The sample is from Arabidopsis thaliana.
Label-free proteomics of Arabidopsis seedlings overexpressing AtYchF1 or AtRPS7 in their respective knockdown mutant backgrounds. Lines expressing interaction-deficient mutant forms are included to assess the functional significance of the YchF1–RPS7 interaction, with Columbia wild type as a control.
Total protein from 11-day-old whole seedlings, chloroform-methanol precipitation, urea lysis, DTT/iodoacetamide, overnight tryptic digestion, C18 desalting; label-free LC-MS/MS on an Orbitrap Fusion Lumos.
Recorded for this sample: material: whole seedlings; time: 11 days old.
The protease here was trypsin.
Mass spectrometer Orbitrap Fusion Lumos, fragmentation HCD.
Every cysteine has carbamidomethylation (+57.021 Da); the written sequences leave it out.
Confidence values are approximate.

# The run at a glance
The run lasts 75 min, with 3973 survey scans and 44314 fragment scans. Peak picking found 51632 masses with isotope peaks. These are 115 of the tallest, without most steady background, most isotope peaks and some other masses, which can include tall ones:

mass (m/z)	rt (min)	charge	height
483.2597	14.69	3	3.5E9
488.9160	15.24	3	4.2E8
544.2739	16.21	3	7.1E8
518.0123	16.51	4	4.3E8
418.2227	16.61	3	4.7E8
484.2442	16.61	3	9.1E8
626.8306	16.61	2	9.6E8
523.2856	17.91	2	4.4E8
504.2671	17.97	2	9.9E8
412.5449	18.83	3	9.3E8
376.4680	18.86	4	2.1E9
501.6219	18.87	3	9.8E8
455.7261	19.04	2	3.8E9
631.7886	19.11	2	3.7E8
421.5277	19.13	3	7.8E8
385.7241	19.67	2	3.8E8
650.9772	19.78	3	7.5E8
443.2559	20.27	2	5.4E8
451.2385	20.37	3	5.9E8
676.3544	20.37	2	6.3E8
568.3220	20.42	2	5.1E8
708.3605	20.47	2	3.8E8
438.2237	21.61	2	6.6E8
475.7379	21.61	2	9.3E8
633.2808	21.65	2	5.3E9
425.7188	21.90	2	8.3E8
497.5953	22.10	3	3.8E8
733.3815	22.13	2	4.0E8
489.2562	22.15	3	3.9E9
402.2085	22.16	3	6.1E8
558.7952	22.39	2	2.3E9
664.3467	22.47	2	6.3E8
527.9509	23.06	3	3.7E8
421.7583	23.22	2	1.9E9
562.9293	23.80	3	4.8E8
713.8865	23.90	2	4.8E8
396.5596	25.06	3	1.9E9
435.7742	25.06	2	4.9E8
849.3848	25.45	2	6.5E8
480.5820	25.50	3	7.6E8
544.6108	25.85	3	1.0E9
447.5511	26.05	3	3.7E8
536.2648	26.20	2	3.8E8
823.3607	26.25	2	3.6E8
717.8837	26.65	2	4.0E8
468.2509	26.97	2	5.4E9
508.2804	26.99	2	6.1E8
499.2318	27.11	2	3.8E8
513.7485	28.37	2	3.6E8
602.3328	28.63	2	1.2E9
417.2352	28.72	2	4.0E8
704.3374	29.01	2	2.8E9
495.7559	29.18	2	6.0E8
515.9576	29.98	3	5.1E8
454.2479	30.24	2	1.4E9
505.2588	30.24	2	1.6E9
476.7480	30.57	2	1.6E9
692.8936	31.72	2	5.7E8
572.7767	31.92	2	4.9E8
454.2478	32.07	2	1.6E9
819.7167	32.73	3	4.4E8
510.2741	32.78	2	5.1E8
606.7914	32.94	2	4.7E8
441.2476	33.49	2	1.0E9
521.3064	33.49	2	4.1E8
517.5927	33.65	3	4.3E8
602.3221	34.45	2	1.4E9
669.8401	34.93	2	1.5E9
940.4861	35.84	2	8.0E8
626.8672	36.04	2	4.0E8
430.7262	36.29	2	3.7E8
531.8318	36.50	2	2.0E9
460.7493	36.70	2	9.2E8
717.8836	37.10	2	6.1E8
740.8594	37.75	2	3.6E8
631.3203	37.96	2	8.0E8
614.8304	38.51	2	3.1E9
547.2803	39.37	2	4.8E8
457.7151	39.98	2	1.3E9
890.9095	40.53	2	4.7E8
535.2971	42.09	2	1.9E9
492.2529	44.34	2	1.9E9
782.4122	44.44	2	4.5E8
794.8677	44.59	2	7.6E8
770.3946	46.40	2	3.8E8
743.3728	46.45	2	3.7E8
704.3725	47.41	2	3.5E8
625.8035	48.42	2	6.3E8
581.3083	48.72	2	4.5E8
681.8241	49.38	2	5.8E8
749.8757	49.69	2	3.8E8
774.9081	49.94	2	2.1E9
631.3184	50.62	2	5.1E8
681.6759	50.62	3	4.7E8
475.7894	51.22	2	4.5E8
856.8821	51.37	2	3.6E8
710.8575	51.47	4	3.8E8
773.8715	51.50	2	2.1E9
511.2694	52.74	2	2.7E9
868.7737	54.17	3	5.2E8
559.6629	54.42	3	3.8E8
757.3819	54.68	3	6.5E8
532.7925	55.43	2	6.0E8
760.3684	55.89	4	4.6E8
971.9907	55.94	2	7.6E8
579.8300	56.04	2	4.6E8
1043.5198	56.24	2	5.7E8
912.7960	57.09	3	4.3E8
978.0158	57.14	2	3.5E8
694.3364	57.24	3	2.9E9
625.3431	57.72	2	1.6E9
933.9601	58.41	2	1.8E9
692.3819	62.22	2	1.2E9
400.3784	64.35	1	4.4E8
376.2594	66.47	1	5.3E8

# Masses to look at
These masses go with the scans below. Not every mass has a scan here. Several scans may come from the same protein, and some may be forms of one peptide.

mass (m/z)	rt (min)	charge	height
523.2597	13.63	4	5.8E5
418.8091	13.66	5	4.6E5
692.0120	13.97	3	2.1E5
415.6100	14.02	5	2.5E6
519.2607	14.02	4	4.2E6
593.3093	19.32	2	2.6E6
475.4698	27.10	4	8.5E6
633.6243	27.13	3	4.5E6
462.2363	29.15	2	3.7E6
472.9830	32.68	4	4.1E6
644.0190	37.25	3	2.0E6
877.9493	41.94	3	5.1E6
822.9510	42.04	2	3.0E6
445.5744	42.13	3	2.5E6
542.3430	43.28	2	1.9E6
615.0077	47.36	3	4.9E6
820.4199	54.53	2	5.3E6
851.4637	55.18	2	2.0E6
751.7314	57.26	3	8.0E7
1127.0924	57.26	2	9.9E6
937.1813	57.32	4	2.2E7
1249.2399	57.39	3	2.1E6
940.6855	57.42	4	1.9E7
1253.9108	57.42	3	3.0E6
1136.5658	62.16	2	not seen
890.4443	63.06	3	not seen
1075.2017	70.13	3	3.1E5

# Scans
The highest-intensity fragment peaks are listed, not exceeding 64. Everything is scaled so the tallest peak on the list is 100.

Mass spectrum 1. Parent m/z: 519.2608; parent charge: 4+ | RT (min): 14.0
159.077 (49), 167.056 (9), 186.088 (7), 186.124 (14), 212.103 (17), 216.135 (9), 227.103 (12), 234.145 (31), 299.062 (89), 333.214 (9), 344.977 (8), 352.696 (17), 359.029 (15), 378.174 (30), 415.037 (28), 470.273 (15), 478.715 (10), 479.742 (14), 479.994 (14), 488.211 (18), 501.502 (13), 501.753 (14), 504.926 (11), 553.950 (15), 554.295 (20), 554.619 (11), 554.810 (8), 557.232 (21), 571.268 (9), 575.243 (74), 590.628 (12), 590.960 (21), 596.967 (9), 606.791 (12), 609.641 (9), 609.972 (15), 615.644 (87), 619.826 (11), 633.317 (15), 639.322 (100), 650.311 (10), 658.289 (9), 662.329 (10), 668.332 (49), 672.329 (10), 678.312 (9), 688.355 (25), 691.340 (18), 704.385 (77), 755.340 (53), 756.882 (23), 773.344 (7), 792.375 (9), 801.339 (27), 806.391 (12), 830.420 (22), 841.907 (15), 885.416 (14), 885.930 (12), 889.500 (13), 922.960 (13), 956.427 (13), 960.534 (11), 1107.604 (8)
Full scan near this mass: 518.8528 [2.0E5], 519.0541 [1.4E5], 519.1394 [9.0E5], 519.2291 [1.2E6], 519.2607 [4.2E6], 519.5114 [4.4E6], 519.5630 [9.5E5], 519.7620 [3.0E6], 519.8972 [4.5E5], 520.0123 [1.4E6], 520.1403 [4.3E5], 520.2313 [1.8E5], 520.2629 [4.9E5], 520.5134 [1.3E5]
Peak annotations: 159.077 b2 | 186.088 int GQ | 186.124 int GK | 212.103 b3-H2O | 216.135 y2-H2O | 234.145 y2 | 333.214 y3 | 352.696 y6++ | 470.273 y4 | 479.742 y17++++ | 479.994 y17++++ M+1 | 501.502 y18++++ | 501.753 y18++++ M+1 | 504.926 y13+++ | 553.950 y14+++ | 615.644 y16+++ | 619.826 y11++ | 639.322 y17+++ | 668.332 y18+++ | 688.355 y12++ | 704.385 y6 | 756.882 y13++ | 830.420 y14++ | 885.930 y15-NH3++ | 889.500 y8 | 922.960 y16++ | 960.534 y9 | 1107.604 y10
Leading candidate: ASAGQFHHMFAGKPHHVSK
Conf.: 0.99
Protein: MLP-like protein 34 (MLP34, Q9SSK7)

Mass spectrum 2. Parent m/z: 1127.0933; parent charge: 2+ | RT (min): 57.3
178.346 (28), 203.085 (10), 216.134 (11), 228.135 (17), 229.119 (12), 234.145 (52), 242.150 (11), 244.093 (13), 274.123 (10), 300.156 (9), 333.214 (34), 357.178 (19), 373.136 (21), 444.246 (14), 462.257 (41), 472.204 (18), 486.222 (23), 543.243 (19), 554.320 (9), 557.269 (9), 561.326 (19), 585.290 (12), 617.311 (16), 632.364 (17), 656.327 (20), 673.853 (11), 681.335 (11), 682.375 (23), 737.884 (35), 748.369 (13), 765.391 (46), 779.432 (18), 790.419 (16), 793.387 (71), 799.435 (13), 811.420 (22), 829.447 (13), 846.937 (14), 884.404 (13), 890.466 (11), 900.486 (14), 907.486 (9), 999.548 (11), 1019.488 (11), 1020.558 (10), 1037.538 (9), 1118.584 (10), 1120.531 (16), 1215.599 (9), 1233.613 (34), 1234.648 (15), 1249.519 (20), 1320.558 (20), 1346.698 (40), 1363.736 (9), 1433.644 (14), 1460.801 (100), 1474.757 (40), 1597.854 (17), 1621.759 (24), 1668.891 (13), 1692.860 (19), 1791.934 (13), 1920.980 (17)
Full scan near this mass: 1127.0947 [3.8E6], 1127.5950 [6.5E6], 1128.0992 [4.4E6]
Peak annotations: 216.134 y2-H2O | 228.135 b2 | 229.119 int EV | 234.145 y2 | 242.150 int LQ | 244.093 int NE | 300.156 int EVA | 333.214 y3 | 357.178 b3 | 373.136 int NEE | 444.246 y4-H2O | 462.257 y4 | 472.204 int NEEV | 486.222 b4 | 554.320 int PETLL | 561.326 y5 | 585.290 b5 | 617.311 b11++ | 632.364 y6 | 656.327 b6 | 673.853 b12++ | 682.375 y12++ | 737.884 b13++ | 765.391 a7 | 779.432 y7 | 793.387 b7 | 799.435 y14++ | 811.420 b14++ | 846.937 b15++ | 890.466 y8-NH3 | 907.486 y8 | 1019.488 b9 | 1118.584 prec-NH3++ | 1120.531 b10 | 1215.599 b11-H2O | 1233.613 b11 | 1346.698 b12 | 1363.736 y12 | 1460.801 y13 | 1474.757 b13 | 1597.854 y14 | 1668.891 y15 | 1692.860 b15 | 1791.934 b16 | 1920.980 b17
Leading candidate: INEEVAHPETLLQFAVEVSK
Conf.: 0.99
Protein: MLP-like protein 34 (MLP34, Q9SSK7)

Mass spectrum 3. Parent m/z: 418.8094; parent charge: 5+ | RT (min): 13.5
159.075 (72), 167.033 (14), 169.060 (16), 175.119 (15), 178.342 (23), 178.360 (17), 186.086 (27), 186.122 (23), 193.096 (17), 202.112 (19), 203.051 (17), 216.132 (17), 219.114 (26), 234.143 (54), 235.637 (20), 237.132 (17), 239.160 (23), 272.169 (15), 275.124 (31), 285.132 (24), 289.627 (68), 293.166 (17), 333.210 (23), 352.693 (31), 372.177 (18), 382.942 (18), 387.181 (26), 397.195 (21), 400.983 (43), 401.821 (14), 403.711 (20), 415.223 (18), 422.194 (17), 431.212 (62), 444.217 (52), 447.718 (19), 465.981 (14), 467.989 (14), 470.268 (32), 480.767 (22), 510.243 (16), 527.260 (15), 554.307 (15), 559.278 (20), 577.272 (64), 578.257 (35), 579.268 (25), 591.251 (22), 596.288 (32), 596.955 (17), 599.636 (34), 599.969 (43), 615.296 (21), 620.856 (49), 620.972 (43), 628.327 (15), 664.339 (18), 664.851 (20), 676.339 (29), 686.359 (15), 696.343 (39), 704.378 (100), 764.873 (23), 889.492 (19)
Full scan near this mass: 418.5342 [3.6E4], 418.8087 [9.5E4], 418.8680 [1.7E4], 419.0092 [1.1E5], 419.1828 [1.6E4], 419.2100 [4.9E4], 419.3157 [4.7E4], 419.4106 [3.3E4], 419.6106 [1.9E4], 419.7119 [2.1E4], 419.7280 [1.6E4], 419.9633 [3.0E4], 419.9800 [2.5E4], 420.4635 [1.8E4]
Against scan 1, this peptide measures about 16.00 Da heavier. Shared peaks include scan 1's b2, y2, y3, y4, y6, y6++ and y8. Moved by the same mass, divided by the ion's charge: that scan's y12++ to 696.343, y13++ to 764.873, y14+++ to 559.278, y16+++ to 620.972.
Peak annotations: 159.075 b2 | 216.132 y2-H2O | 234.143 y2 | 235.637 y4++ | 333.210 y3 | 352.693 y6++ | 372.177 int PHH | 470.268 y4 | 480.767 y9++ | 554.307 y10++ | 559.278 y14+++ | 620.972 y16+++ | 686.359 y6-H2O | 696.343 y12++ | 704.378 y6 | 764.873 y13++ | 889.492 y8
Leading candidate: ASAGQFHHM(ox)FAGKPHHVSK
Conf.: 0.99
Protein: MLP-like protein 34 (MLP34, Q9SSK7)

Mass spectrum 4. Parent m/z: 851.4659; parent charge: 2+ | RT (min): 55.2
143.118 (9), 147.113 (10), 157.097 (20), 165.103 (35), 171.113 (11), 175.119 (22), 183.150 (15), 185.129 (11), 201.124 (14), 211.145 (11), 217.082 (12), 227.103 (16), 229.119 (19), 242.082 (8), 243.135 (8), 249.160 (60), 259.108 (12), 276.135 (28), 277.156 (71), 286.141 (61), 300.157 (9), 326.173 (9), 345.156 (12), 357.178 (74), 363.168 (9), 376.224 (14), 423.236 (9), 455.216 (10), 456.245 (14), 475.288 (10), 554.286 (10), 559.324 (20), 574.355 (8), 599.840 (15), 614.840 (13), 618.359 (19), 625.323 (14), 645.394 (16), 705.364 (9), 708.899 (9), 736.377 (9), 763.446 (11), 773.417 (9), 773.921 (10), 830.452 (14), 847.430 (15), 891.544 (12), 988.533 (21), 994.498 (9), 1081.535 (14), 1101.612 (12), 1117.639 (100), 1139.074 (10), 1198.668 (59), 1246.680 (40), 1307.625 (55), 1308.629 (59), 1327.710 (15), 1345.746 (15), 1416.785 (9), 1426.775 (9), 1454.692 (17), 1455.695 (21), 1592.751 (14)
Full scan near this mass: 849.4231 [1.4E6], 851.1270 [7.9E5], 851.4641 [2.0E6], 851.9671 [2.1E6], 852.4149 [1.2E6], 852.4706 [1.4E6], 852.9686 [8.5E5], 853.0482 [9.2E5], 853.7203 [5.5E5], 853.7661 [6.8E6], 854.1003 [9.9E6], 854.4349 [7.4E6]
Peak annotations: 157.097 b1 | 175.119 y1 | 286.141 b2 | 300.157 int EAV | 326.173 int VEP | 357.178 b3 | 423.236 y3 | 455.216 int VEPE | 456.245 b4 | 559.324 y9++ | 614.840 y10-H2O++ | 708.899 y12++ | 763.446 y6 | 773.417 y13++ | 773.921 y13++ M+1 | 891.544 y7 | 1117.639 y9 | 1246.680 y10 | 1345.746 y11 | 1416.785 y12
Leading candidate: (carb)-IEAVEPEKNLITFR
Conf.: 0.85
Protein: MLP-like protein 34 (MLP34, Q9SSK7) (or a close relative)

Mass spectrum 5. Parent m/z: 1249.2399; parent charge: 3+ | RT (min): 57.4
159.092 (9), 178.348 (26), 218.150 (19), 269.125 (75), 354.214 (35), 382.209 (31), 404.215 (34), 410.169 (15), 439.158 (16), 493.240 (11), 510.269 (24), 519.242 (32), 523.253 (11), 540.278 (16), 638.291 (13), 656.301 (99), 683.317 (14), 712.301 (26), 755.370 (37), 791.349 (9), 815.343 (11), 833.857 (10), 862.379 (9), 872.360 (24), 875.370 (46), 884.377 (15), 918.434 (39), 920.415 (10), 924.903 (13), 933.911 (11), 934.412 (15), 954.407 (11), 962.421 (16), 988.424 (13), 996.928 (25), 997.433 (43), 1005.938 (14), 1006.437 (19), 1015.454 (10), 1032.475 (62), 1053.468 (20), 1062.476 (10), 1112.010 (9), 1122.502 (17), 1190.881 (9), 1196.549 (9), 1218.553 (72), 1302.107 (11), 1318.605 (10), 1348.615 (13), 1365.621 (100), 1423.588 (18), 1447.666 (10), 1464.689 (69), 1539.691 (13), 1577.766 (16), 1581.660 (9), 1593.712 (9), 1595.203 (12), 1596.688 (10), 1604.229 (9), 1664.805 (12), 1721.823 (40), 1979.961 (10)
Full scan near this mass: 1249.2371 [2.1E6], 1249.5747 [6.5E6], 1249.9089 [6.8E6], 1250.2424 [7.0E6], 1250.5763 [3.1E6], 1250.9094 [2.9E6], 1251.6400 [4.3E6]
Peak annotations: 159.092 imm(W) | 218.150 y2 | 269.125 int PGN | 382.209 int PGNI | 404.215 y4 | 410.169 b5-NH3 | 439.158 int HEGD | 510.269 int PGNIQ | 519.242 y5 | 523.253 b6-NH3 | 540.278 b6 | 638.291 y6-H2O | 656.301 y6 | 683.317 y11++ | 755.370 b8 | 875.370 b16-H2O++ | 884.377 b16++ | 918.434 y8 | 954.407 b18-H2O++ | 1015.454 y9-NH3 | 1032.475 y9 | 1196.549 y32+++ | 1218.553 y10 | 1302.107 y23++ | 1365.621 y11 | 1447.666 y12-NH3 | 1464.689 y12 | 1539.691 y27++ | 1577.766 y13 | 1581.660 b15 | 1595.203 y28-NH3++ | 1664.805 y14 | 1721.823 y15
Leading candidate: ASPGNIQSCDLHEGDWGTVGSIVFWNYVHDGEAK
Conf.: 0.99
Protein: MLP-like protein 34 (MLP34, Q9SSK7)

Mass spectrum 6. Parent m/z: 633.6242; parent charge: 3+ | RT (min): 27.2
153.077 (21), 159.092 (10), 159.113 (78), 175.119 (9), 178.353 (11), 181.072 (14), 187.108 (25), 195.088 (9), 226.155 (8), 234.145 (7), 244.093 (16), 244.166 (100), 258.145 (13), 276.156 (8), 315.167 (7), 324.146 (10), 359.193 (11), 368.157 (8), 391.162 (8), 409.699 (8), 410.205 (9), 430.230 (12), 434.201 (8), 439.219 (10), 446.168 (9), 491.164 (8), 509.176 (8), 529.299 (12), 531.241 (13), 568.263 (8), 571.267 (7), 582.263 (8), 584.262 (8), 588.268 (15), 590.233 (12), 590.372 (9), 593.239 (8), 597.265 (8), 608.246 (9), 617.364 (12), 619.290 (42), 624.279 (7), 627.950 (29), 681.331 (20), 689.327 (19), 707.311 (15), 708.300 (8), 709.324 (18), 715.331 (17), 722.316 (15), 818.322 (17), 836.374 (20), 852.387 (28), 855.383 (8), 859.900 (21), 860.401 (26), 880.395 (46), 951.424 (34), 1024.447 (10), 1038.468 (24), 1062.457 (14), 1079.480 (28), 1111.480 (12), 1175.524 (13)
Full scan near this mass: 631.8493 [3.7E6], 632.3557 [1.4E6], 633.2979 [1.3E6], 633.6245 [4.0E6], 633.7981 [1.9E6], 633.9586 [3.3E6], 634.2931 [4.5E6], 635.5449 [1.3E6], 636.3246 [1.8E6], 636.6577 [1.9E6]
Peak annotations: 153.077 a1 | 159.092 imm(W) | 181.072 b1 | 258.145 y2-H2O | 276.156 y2 | 439.219 y3 | 568.263 y4 | 588.268 y8++ | 627.950 prec-NH3+++ | 715.331 y5 | 852.387 y6 | 859.900 y15++ | 860.401 y15++ M+1 | 1038.468 y7 | 1175.524 y8
Leading candidate: (carb)-HGGSGSVVHWHFEYEK
Conf.: 0.85
Protein: MLP-like protein 34 (MLP34, Q9SSK7)

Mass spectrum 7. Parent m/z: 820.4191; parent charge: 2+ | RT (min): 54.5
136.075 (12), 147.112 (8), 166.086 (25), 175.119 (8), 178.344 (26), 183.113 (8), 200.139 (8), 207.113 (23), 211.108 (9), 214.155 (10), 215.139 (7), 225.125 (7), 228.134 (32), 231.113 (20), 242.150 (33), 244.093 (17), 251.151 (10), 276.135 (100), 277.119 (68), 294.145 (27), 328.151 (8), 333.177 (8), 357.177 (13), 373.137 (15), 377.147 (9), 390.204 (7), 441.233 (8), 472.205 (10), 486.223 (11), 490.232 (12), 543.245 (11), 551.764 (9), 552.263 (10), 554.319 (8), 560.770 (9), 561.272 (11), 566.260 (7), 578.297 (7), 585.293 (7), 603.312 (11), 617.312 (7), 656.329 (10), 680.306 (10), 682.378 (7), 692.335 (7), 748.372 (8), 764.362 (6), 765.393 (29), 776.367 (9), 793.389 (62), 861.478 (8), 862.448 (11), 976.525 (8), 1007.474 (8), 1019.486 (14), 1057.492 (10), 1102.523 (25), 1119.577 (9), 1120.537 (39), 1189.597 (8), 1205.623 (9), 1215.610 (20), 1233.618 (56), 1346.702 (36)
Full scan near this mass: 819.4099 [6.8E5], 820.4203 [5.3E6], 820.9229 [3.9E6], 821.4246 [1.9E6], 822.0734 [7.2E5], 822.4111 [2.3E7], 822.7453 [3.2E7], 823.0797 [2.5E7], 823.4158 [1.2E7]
Compared with scan 2, this peptide measures about 613.35 Da lighter. Recurring here: scan 2's b5, b6, b7, b9, b10, b11, b11++ and b12. Shifted by that mass: scan 2's y7 to 166.086 (y1 here), y8 to 294.145 (y2 here).
Peak annotations: 166.086 y1 | 200.139 a2 | 211.108 b2-NH3 | 214.155 int LQ-CO | 215.139 int TL | 228.134 b2 | 242.150 int LQ | 244.093 int NE | 276.135 y2-H2O | 277.119 y2-NH3 | 294.145 y2 | 328.151 int PET | 357.177 b3 | 373.137 int NEE | 390.204 y3-NH3 | 472.205 int NEEV | 486.223 b4 | 551.764 b10-H2O++ | 552.263 b10-NH3++ | 554.319 int PETLL | 560.770 b10++ | 561.272 b10++ M+1 | 585.293 b5 | 617.312 b11++ | 656.329 b6 | 682.378 int PETLLQ | 765.393 a7 | 776.367 b7-NH3 | 793.389 b7 | 1019.486 b9 | 1102.523 b10-H2O | 1120.537 b10 | 1205.623 a11 | 1215.610 b11-H2O | 1233.618 b11 | 1346.702 b12
Leading candidate: INEEVAHPETLLQF
Conf.: 0.99
Protein: MLP-like protein 34 (MLP34, Q9SSK7)

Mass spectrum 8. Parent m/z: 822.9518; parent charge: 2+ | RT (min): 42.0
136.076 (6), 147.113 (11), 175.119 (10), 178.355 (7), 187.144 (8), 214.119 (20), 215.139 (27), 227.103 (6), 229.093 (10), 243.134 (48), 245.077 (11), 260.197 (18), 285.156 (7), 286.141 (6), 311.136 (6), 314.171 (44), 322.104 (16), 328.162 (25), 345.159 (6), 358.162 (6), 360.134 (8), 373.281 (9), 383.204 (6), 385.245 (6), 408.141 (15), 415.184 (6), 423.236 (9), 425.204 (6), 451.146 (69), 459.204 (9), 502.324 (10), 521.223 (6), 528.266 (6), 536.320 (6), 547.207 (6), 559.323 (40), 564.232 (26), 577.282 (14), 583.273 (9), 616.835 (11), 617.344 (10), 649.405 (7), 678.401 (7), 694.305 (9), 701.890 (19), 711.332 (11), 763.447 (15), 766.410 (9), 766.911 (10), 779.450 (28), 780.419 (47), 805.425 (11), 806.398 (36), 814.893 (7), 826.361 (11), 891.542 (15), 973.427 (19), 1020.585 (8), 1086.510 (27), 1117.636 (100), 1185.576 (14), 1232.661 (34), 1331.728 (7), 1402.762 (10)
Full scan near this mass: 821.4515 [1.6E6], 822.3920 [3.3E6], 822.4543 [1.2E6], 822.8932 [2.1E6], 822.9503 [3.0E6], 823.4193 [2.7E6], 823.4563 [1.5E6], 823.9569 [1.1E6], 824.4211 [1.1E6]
Peak annotations: 175.119 y1 | 215.139 a2 | 227.103 int PE | 243.134 b2 | 286.141 int AVD | 314.171 b3 | 415.184 int EAVD | 423.236 y3 | 528.266 b5 | 536.320 y4 | 559.323 y9++ | 616.835 y10++ | 649.405 y5 | 701.890 y12++ | 763.447 y6 | 766.410 y13++ | 766.911 y13++ M+1 | 891.542 y7 | 1020.585 y8 | 1117.636 y9 | 1232.661 y10 | 1331.728 y11 | 1402.762 y12
Leading candidate: IEAVDPEKNLITFR
Conf.: 0.99
Protein: MLP-like protein 34 (MLP34, Q9SSK7)
Likely interfering peptide: VNNMVLFDQGTYDK [z=2] - 147.113 y1 | 214.119 b2 | 328.162 b3 | 425.204 y3 | 459.204 b4 | 583.273 y5 | 711.332 y6 | 826.361 y7 | 973.427 y8 | 1086.510 y9 | 1185.576 y10

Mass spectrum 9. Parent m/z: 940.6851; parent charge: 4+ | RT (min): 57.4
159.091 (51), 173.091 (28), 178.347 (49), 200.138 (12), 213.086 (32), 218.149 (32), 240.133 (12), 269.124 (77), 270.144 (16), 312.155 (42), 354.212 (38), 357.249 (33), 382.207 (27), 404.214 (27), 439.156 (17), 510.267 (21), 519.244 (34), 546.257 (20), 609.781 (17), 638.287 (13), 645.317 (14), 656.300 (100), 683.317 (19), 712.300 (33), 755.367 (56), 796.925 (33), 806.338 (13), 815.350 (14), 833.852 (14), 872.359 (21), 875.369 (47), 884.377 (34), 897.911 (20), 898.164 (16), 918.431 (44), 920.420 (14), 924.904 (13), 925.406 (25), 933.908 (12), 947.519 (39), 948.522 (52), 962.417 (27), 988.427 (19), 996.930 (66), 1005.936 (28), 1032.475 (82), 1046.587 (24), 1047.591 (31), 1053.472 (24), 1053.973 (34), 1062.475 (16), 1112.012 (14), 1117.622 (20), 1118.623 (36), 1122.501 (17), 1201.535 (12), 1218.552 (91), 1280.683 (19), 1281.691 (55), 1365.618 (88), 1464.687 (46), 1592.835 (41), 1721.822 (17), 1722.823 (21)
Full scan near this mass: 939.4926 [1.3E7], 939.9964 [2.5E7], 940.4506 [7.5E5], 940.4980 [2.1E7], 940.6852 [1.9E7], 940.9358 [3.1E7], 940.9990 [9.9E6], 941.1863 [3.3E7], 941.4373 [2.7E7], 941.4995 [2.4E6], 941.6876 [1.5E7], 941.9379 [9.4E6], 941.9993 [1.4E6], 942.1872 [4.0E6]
Peak annotations: 159.091 imm(W) | 173.091 b2 | 200.138 y2-H2O | 218.149 y2 | 269.124 int PGN | 270.144 b3 | 382.207 int PGNI | 404.214 y4 | 439.156 int HEGD | 510.267 int PGNIQ | 519.244 y5 | 609.781 y10++ | 638.287 y6-H2O | 656.300 y6 | 683.317 y11++ | 755.367 y7 | 918.431 y8 | 1032.475 y9 | 1201.535 y10-NH3 | 1218.552 y10 | 1365.618 y11 | 1464.687 y12 | 1721.822 y15 | 1722.823 y15 M+1
Leading candidate: ATPGNIQSCDLHEGDWGTVGSIVFWNYVHDGEAK
Conf.: 0.90
Protein: MLP-like protein 34 (MLP34, Q9SSK7)

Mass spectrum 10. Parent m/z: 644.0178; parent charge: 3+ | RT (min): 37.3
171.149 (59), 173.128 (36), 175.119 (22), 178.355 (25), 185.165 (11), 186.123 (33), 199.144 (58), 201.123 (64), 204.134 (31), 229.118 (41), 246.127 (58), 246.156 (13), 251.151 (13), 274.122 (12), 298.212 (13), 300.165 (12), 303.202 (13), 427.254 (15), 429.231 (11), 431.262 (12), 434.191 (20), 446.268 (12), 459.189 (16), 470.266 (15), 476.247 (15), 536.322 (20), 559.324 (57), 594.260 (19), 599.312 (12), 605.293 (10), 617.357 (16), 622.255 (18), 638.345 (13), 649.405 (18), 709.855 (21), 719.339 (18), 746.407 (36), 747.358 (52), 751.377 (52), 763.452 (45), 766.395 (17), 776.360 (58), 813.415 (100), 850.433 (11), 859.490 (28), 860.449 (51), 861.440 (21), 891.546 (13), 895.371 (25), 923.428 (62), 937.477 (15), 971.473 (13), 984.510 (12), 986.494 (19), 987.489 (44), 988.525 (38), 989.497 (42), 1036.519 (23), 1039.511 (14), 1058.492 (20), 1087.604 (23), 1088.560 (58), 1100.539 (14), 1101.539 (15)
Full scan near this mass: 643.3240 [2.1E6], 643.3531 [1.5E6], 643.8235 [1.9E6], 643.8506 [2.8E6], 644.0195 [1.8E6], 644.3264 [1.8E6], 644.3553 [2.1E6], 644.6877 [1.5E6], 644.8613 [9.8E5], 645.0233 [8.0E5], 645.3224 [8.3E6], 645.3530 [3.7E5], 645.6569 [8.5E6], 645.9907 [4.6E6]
Against scan 8, the neutral mass is about 285.14 Da heavier. Recurring here: that scan's y1, y4, y5, y6, y7 and y9++. Shifted by that mass: scan 8's b3 to 599.312 (b5 here), b5 to 813.415 (b7 here).
Peak annotations: 175.119 y1 | 300.165 b5++ | 536.322 y4 | 559.324 y9++ | 599.312 b5 | 638.345 prec-NH3+++ | 649.405 y5 | 763.452 y6 | 813.415 b7 | 891.546 y7 | 1039.511 b9
Leading candidate: ERIEAVDPEKNLITFR
Conf.: 0.99
Protein: MLP-like protein 34 (MLP34, Q9SSK7)
Likely interfering peptide: SIVEIESVGVAGK [z=2] - 201.123 b2 | 204.134 y2 | 431.262 y5 | 746.407 y8 | 859.490 y9 | 1087.604 y11

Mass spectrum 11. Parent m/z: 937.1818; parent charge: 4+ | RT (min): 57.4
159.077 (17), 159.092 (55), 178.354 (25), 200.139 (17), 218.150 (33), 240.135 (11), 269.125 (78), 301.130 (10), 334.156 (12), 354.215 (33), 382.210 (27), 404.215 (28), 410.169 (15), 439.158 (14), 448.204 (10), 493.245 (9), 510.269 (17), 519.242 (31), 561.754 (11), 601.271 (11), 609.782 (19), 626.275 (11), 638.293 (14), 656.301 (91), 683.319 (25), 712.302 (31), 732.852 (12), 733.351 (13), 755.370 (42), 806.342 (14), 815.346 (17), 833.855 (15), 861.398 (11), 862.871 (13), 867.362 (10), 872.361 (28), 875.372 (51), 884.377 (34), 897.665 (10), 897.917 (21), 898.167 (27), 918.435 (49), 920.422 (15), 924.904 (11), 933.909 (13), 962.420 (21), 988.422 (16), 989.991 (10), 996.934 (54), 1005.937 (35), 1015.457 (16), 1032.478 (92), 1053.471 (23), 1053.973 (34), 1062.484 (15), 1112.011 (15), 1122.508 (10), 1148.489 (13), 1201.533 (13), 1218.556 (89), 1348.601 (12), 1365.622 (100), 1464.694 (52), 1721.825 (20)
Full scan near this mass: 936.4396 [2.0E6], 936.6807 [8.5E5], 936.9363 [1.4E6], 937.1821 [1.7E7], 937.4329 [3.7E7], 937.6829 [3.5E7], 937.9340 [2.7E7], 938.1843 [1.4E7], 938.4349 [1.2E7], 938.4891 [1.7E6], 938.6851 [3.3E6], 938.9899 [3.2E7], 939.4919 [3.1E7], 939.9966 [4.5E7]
The same neutral mass as scan 5, in a different charge state and at about the same time. Shared peaks include scan 5's y6, y8, y9, y10, y11, y11++, y12 and y15.
Peak annotations: 159.077 b2 | 159.092 imm(W) | 200.139 y2-H2O | 218.150 y2 | 269.125 int PGN | 301.130 int WN | 334.156 int FW | 382.210 int PGNI | 404.215 y4 | 410.169 b5-NH3 | 439.158 int HEGD | 510.269 int PGNIQ | 519.242 y5 | 601.271 y10-NH3++ | 609.782 y10++ | 638.293 y6-H2O | 656.301 y6 | 683.319 y11++ | 732.852 y12++ | 733.351 y12++ M+1 | 755.370 b8 | 875.372 b16-H2O++ | 884.377 b16++ | 897.665 y32++++ | 897.917 y32++++ M+1 | 898.167 y32++++ M+2 | 918.435 y8 | 989.991 y18++ | 1015.457 y9-NH3 | 1032.478 y9 | 1201.533 y10-NH3 | 1218.556 y10 | 1348.601 y11-NH3 | 1365.622 y11 | 1464.694 y12 | 1721.825 y15
Leading candidate: ASPGNIQSCDLHEGDWGTVGSIVFWNYVHDGEAK
Conf.: 0.90
Protein: MLP-like protein 34 (MLP34, Q9SSK7)

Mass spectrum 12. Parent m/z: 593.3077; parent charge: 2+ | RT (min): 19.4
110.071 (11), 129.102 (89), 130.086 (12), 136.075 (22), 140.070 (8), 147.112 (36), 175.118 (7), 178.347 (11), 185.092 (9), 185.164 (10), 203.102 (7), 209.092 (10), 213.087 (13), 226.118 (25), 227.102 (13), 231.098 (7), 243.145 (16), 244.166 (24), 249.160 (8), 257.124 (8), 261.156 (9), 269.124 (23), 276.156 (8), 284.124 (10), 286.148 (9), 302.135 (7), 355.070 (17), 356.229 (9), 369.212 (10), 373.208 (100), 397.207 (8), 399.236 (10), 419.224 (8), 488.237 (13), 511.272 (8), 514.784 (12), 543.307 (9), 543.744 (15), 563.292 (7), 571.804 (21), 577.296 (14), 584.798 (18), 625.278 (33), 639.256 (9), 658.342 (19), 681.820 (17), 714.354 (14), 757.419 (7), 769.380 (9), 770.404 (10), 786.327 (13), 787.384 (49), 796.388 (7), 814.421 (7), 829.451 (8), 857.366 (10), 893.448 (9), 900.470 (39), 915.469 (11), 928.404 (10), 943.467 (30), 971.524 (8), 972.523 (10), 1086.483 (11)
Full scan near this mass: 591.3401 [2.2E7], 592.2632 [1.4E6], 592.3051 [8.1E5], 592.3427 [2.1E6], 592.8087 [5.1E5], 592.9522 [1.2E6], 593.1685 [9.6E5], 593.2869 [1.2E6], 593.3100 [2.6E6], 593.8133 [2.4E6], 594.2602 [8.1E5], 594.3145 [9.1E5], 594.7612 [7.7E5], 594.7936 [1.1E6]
Peak annotations: 129.102 y1-H2O | 130.086 y1-NH3 | 147.112 y1 | 269.124 b2-NH3 | 276.156 y2 | 286.148 b2 | 373.208 y3 | 399.236 b3 | 488.237 y4 | 584.798 prec-NH3++ | 658.342 y6 | 769.380 y7-H2O | 787.384 y7 | 796.388 b7-NH3 | 900.470 y8
Leading candidate: ERIEAVDPEK
Conf.: 0.99
Protein: MLP-like protein 34 (MLP34, Q9SSK7)
Likely interfering peptide: ETALLYDEQHSAASNK [z=3] - 231.098 b2 | 261.156 y2 | 302.135 b3 | 419.224 y4 | 577.296 y6 | 714.354 y7 | 1086.483 y10

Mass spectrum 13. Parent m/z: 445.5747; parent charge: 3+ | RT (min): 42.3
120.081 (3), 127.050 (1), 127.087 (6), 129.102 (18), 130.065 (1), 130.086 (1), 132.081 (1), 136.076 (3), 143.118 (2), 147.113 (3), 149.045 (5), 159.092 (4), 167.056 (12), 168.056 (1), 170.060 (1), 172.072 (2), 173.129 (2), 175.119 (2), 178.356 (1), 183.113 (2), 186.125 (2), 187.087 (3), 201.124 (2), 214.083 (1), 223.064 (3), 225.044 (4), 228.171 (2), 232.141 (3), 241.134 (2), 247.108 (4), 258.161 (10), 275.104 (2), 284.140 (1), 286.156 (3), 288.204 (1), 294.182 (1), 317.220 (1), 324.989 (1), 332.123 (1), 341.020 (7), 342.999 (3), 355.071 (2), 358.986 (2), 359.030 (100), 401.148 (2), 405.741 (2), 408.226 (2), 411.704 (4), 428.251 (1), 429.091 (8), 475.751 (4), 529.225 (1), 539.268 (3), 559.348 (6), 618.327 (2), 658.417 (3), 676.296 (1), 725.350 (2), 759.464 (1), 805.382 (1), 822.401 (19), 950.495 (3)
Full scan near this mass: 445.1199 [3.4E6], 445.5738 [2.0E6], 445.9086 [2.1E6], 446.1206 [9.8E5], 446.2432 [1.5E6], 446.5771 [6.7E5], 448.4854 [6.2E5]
Peak annotations: 120.081 imm(F) | 129.102 y1-H2O | 130.086 y1-NH3 | 147.113 y1 | 159.092 imm(W) | 258.161 a2 | 286.156 b2 | 294.182 y2 | 408.226 y3 | 411.704 y6++ | 475.751 y7++ | 529.225 int PWMN | 539.268 y4 | 618.327 y9++ | 676.296 int PWMNF | 725.350 y5 | 822.401 y6 | 950.495 y7
Leading candidate: VWVKPWMNFK
Conf.: 0.99
Protein: Cysteine proteinase inhibitor 3 (CYS3, Q41906) (or a close relative)

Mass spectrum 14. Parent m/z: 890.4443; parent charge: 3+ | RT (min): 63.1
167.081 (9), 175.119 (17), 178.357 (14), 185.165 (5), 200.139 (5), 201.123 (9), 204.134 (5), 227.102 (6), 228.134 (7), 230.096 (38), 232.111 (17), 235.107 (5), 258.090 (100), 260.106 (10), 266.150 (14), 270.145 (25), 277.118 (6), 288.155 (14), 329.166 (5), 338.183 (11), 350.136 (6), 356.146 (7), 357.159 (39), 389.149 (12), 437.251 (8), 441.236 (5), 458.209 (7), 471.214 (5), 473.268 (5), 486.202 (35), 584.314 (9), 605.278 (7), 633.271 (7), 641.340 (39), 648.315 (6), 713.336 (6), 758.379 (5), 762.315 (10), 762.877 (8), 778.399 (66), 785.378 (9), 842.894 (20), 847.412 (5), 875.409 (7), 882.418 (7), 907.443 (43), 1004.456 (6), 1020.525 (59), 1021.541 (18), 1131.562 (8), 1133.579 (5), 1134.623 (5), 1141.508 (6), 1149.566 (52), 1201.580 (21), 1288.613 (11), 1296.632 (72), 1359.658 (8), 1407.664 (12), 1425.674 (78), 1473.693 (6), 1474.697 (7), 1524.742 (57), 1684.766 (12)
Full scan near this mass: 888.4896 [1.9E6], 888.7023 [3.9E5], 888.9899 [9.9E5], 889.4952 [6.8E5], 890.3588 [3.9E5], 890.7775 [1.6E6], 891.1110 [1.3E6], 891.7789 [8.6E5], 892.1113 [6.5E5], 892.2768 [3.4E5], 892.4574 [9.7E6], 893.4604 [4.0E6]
Peak annotations: 270.145 b3-H2O | 288.155 b3 | 458.209 y8-NH3++ | 648.315 y6 | 785.378 y7 | 1201.580 y11 | 1288.613 y12 | 1359.658 y13 | 1473.693 y14 | 1474.697 y14 M+1
Leading candidate: SSLVSDFLSFLNASPTAFHAVDESK
Conf.: 0.90
Protein: Aspartyl aminopeptidase-like protein (Q8LF32)

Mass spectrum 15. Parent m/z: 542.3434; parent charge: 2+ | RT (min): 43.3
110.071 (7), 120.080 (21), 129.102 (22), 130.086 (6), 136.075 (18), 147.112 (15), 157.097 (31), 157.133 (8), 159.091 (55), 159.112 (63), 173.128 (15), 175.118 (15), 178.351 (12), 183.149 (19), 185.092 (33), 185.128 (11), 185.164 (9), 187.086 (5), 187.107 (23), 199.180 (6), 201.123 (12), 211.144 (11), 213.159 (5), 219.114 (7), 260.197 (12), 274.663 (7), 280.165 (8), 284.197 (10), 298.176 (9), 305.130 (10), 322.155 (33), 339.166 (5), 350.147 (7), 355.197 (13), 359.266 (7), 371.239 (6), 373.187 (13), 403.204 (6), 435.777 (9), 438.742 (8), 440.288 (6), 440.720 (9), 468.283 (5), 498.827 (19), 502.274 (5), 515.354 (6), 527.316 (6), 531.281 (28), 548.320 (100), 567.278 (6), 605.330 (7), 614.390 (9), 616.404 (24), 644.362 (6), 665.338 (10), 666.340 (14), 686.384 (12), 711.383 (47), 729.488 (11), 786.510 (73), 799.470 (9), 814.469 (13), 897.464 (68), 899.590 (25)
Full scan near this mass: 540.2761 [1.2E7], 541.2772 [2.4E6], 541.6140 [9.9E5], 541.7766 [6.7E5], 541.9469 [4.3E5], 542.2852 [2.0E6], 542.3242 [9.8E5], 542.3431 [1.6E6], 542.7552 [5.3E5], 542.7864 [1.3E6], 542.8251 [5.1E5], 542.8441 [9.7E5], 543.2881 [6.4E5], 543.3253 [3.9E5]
Peak annotations: 129.102 y1-H2O | 130.086 y1-NH3 | 147.112 y1 | 157.097 a2 | 185.092 b2 | 260.197 y2 | 280.165 b3-H2O | 284.197 int IGI | 298.176 b3 | 355.197 b4 | 359.266 y3 | 440.288 a5 | 468.283 b5 | 498.827 y10++ | 515.354 y5 | 616.404 y6 | 729.488 y7 | 786.510 y8 | 899.590 y9
Leading candidate: SPIGITGVVLK
Conf.: 0.99
Protein: Peptidyl-prolyl cis-trans isomerase CYP21-4 (CYP21-4, Q9C835)
Likely interfering peptide: SVWYPYIR [z=2] - 175.118 y1 | 187.107 b2 | 373.187 b3 | 548.320 y4 | 711.383 y5 | 897.464 y6

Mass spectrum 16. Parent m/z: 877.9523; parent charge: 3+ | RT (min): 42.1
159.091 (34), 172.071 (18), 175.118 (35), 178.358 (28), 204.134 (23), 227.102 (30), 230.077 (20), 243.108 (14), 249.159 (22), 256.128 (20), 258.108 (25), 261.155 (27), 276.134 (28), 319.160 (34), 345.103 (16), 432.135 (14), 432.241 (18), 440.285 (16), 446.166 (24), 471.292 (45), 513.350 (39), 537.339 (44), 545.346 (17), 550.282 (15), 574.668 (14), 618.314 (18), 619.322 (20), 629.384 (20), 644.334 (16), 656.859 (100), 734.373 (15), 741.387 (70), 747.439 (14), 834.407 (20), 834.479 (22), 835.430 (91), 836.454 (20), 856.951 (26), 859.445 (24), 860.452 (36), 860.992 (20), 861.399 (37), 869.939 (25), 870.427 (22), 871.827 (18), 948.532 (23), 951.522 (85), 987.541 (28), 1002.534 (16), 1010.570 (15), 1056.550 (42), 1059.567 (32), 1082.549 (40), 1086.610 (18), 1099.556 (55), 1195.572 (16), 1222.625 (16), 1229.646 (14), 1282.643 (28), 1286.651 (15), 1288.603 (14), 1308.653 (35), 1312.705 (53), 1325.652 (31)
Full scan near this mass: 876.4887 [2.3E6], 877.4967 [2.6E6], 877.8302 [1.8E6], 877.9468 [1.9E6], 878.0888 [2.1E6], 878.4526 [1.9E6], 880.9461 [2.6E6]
Peak annotations: no assignments
Leading candidate: unknown

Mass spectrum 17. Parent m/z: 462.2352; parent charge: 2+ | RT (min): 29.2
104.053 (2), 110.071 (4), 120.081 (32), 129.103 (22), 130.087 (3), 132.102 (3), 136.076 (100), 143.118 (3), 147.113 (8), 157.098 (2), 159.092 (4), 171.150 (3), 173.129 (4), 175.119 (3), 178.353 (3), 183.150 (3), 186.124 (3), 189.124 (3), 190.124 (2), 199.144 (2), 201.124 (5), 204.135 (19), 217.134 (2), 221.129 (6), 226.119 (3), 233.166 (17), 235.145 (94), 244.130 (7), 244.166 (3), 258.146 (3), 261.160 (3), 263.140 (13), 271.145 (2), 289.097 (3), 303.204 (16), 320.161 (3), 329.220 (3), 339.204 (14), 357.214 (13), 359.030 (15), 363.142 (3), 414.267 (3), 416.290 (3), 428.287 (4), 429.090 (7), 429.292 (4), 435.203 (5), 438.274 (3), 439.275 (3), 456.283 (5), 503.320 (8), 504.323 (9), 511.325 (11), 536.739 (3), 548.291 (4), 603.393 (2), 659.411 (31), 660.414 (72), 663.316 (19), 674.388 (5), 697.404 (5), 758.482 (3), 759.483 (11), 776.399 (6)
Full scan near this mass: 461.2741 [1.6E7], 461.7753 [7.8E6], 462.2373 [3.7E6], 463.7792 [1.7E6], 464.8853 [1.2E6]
Peak annotations: 120.081 imm(F) | 129.103 y1-H2O | 130.087 y1-NH3 | 147.113 y1 | 233.166 a2 | 258.146 y2-NH3 | 261.160 b2 | 435.203 y3 | 548.291 y4 | 663.316 y5 | 776.399 y6
Leading candidate: FLDLCQK
Conf.: 0.90
Protein: Peptidyl-prolyl cis-trans isomerase CYP21-4 (CYP21-4, Q9C835)
Likely interfering peptide: YVGVSLVGK [z=2] - 204.135 y2 | 263.140 b2 | 303.204 y3 | 320.161 b3 | 416.290 y4 | 503.320 y5 | 659.411 y7 | 758.482 y8

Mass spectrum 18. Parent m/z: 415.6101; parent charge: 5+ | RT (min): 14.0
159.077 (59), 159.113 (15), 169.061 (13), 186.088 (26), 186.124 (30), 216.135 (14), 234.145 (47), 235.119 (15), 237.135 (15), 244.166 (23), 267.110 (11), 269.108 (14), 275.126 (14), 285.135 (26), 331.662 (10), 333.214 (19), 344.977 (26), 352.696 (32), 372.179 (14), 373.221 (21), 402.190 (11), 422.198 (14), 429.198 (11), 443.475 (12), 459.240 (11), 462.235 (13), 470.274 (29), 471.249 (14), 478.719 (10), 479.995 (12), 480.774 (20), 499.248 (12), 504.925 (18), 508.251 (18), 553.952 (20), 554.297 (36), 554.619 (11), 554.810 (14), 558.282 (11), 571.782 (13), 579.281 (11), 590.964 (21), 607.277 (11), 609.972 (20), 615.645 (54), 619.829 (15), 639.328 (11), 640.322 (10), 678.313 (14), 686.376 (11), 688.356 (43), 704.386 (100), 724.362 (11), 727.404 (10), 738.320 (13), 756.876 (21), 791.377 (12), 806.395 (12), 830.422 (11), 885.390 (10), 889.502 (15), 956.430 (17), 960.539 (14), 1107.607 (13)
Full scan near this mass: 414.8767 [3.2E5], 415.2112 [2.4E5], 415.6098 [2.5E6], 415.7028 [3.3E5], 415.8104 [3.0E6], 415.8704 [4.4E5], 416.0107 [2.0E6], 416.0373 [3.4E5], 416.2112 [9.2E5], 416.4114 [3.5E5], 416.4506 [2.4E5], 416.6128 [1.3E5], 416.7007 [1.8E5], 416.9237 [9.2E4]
Same neutral mass as scan 1, in a different charge state and at about the same time. Recurring here: scan 1's y10, y11++, y12++, y13+++, y14++, y14+++, y16+++ and y17+++.
Peak annotations: 159.077 b2 | 186.088 int GQ | 186.124 int GK | 216.135 y2-H2O | 234.145 y2 | 235.119 int PH | 237.135 int HV | 269.108 int HM | 275.126 int HH | 285.135 int FH | 333.214 y3 | 352.696 y6++ | 372.179 int PHH | 422.198 int FHH | 459.240 y12+++ | 470.274 y4 | 471.249 int PHHV | 480.774 y9++ | 504.925 y13+++ | 553.952 y14+++ | 558.282 int PHHVS | 615.645 y16+++ | 619.829 y11++ | 639.328 y17+++ | 686.376 y6-H2O | 688.356 y12++ | 704.386 y6 | 830.422 y14++ | 889.502 y8 | 960.539 y9 | 1107.607 y10
Leading candidate: ASAGQFHHMFAGKPHHVSK
Conf.: 0.99
Protein: MLP-like protein 34 (MLP34, Q9SSK7)

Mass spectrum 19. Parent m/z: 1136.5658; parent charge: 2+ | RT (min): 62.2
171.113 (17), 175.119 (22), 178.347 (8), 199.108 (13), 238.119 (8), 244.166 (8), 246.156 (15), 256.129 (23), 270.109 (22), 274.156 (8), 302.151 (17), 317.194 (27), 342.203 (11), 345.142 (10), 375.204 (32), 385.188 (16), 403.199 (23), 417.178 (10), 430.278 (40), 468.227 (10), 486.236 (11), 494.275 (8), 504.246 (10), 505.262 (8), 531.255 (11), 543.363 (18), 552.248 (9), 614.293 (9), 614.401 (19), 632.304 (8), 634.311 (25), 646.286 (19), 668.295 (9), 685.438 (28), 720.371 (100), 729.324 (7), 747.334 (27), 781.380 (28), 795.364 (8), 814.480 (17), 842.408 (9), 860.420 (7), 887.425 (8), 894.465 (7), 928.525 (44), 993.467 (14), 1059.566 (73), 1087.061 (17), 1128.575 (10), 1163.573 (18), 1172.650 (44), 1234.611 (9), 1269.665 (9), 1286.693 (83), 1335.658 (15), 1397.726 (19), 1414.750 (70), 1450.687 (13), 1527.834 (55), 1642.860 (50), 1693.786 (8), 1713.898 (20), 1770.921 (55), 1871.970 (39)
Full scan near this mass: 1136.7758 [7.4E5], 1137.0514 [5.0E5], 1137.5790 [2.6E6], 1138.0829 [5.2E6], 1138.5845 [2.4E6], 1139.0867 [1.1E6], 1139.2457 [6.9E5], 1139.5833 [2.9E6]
Peak annotations: no assignments
Leading candidate: none found

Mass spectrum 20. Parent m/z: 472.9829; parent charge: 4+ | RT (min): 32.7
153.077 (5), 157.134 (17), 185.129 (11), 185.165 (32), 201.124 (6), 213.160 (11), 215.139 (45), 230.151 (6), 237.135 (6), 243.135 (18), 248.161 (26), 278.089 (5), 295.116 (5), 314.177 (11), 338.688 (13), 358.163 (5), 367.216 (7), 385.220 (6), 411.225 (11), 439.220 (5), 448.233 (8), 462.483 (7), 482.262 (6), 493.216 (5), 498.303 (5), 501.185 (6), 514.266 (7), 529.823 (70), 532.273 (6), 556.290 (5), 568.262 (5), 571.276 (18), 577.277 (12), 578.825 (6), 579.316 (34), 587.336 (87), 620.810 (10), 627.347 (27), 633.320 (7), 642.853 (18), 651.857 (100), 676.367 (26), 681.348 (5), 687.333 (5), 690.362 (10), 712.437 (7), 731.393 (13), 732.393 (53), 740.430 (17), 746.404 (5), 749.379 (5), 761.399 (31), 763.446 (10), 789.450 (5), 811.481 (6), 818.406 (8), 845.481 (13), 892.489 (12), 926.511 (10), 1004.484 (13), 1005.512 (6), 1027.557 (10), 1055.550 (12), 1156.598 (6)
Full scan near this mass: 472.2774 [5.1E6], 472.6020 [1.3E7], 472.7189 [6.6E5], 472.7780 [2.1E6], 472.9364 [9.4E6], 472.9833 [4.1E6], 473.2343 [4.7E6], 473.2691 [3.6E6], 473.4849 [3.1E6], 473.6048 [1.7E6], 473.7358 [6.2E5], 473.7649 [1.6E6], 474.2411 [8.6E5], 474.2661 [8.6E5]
Peak annotations: 153.077 a1 | 295.116 b3 | 439.220 y3 | 532.273 y13+++ | 568.262 y4 | 571.276 y8++ | 620.810 y9++ | 681.348 y5 | 749.379 y12++ | 818.406 y6 | 1004.484 y7
Leading candidate: (carb)-HGGPGSIVHWHLEYEK
Conf.: 0.35
Protein: MLP-like protein 34 (MLP34, Q9SSK7), if the peptide is right

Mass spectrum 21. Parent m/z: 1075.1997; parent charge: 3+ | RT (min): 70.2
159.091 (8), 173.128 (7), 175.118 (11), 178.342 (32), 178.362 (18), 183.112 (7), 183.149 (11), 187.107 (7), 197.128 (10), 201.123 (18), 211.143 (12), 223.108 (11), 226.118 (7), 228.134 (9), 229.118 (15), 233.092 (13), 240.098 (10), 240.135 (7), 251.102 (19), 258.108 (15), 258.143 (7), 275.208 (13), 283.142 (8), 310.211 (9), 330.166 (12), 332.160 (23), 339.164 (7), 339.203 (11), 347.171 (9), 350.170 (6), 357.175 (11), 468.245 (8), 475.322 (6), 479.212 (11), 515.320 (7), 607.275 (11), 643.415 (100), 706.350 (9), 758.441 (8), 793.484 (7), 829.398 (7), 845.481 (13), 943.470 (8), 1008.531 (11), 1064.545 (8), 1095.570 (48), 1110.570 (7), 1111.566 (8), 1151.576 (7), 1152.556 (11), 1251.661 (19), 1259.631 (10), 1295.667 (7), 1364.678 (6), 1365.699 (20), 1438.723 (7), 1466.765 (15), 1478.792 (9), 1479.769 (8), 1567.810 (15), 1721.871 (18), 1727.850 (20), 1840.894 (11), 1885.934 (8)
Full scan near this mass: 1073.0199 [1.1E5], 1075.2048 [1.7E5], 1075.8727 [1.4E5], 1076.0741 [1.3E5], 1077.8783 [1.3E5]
Peak annotations: no assignments
Leading candidate: not identified
Some peaks fit a peptide that may have been co-isolated: YSVEQVGVTVEFYGGELNGVSYSDPATVKK [z=3] - 251.102 b2 | 275.208 y2 | 350.170 b3 | 475.322 y4 | 479.212 b4 | 607.275 b5 | 643.415 y6 | 758.441 y7 | 1008.531 y9 | 1095.570 y10 | 1251.661 y12 | 1365.699 y13 | 1478.792 y14 | 1721.871 y17

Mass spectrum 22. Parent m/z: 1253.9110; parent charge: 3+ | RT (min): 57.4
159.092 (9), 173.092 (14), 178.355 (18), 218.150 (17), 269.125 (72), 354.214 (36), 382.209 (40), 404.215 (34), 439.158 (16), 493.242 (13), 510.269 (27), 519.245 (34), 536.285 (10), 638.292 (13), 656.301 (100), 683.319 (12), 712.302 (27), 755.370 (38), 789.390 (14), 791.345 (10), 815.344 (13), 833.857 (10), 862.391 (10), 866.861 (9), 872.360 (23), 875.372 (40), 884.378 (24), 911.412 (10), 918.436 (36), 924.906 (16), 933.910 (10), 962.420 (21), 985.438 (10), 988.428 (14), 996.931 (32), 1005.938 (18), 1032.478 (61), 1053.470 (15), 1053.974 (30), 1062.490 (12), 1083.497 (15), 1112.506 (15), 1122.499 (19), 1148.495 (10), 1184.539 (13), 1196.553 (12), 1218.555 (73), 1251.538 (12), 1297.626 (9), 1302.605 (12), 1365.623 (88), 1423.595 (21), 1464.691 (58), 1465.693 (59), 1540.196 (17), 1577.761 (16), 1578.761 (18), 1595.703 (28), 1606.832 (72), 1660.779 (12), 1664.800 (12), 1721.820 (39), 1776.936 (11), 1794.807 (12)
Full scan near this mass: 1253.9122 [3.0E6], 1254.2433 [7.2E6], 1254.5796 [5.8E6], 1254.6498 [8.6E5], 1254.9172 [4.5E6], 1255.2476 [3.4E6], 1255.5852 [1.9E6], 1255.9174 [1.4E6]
The same neutral mass as scan 9, at another charge and at about the same time. Recurring here: scan 9's y7, y8, y9, y10, y11, y11++, y12 and y15.
Peak annotations: 159.092 imm(W) | 173.092 b2 | 218.150 y2 | 269.125 int PGN | 382.209 int PGNI | 404.215 y4 | 439.158 int HEGD | 510.269 int PGNIQ | 519.245 y5 | 536.285 b6-H2O | 638.292 y6-H2O | 656.301 y6 | 683.319 y11++ | 755.370 y7 | 789.390 y13++ | 911.412 b9-H2O | 918.436 y8 | 1032.478 y9 | 1196.553 y32+++ | 1218.555 y10 | 1365.623 y11 | 1464.691 y12 | 1465.693 y12 M+1 | 1577.761 y13 | 1578.761 y13 M+1 | 1664.800 y14 | 1721.820 y15
Leading candidate: ATPGNIQSCDLHEGDWGTVGSIVFWNYVHDGEAK
Conf.: 0.90
Protein: MLP-like protein 34 (MLP34, Q9SSK7)

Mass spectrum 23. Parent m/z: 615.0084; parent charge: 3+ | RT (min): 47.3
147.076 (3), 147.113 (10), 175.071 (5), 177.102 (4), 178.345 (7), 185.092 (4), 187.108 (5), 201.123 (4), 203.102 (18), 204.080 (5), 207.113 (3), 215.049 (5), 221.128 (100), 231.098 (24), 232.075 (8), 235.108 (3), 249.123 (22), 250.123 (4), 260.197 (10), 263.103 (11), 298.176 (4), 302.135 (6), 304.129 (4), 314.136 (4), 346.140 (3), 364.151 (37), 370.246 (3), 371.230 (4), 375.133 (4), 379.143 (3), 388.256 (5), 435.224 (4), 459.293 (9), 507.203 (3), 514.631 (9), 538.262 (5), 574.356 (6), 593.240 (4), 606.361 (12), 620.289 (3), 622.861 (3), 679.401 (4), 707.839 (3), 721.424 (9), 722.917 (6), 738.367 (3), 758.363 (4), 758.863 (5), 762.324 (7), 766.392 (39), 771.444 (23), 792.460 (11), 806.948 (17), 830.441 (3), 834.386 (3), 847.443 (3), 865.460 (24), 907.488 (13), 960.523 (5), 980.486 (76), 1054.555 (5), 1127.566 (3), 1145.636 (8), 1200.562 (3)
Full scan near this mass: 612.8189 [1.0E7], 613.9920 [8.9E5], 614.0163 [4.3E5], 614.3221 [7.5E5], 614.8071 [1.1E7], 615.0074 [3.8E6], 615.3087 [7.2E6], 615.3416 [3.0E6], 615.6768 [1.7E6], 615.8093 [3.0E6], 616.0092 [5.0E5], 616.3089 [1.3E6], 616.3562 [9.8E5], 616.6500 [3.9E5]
Peak annotations: 147.113 y1 | 203.102 a2 | 231.098 b2 | 260.197 y2 | 298.176 int PSL | 302.135 b3 | 371.230 y3-H2O | 514.631 y14+++ | 622.861 y11++ | 679.401 y12++ | 722.917 y13++ | 771.444 y14++ | 847.443 y7 | 960.523 y8 | 1145.636 y10
Leading candidate: TEAPSLVGKLETEVEIK
Conf.: 0.99
Protein: MLP-like protein 34 (MLP34, Q9SSK7)
Likely interfering peptide: TFDVCFAQLK [z=2] - 249.123 b2 | 364.151 b3 | 388.256 y3 | 459.293 y4 | 606.361 y5 | 766.392 y6 | 865.460 y7 | 980.486 y8

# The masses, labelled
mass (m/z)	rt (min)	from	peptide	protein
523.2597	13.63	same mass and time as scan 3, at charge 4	ASAGQFHHM(ox)FAGKPHHVSK	MLP34
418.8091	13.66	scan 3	ASAGQFHHM(ox)FAGKPHHVSK	MLP34
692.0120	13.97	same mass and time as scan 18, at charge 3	ASAGQFHHMFAGKPHHVSK	MLP34
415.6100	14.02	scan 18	ASAGQFHHMFAGKPHHVSK	MLP34
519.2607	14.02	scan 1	ASAGQFHHMFAGKPHHVSK	MLP34
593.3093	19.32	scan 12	ERIEAVDPEK	MLP34
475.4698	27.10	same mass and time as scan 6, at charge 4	(carb)-HGGSGSVVHWHFEYEK	MLP34
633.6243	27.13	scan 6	(carb)-HGGSGSVVHWHFEYEK	MLP34
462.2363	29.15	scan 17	FLDLCQK	CYP21-4
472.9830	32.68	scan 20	(carb)-HGGPGSIVHWHLEYEK (only a guess)	MLP34, if the peptide is right
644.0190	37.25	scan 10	ERIEAVDPEKNLITFR	MLP34
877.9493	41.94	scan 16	unlabelled	-
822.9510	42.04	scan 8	IEAVDPEKNLITFR	MLP34
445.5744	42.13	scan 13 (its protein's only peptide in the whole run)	VWVKPWMNFK	CYS3 (or a close relative) (rests on one peptide)
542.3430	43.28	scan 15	SPIGITGVVLK	CYP21-4
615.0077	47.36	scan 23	TEAPSLVGKLETEVEIK	MLP34
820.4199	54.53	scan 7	INEEVAHPETLLQF	MLP34
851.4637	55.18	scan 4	(carb)-IEAVEPEKNLITFR	MLP34 (or a close relative)
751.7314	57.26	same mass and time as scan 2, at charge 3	INEEVAHPETLLQFAVEVSK	MLP34
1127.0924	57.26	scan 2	INEEVAHPETLLQFAVEVSK	MLP34
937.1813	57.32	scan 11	ASPGNIQSCDLHEGDWGTVGSIVFWNYVHDGEAK	MLP34
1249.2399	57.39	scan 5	ASPGNIQSCDLHEGDWGTVGSIVFWNYVHDGEAK	MLP34
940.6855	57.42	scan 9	ATPGNIQSCDLHEGDWGTVGSIVFWNYVHDGEAK	MLP34
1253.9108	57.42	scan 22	ATPGNIQSCDLHEGDWGTVGSIVFWNYVHDGEAK	MLP34
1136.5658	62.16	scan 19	unlabelled	-
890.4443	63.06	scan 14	SSLVSDFLSFLNASPTAFHAVDESK	Aspartyl aminopeptidase-like protein (Q8LF32)
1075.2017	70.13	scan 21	unlabelled	-

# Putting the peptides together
- Scans 1, 2, 3, 4, 5, 6, 7, 8, 9, 10, 11, 12, 18, 22 and 23: 11 peptides of MLP-like protein 34 (MLP34, Q9SSK7). These scans cover residues 4-73, 79-92, 196-229, 233-248 and 271-306 of its 316 residues. 1 of the peptides could also come from a close relative. Scan 20 may belong here too.
- Scans 15 and 17: 2 peptides of Peptidyl-prolyl cis-trans isomerase CYP21-4 (CYP21-4, Q9C835). These scans cover residues 108-114 and 223-233 of its 236 residues.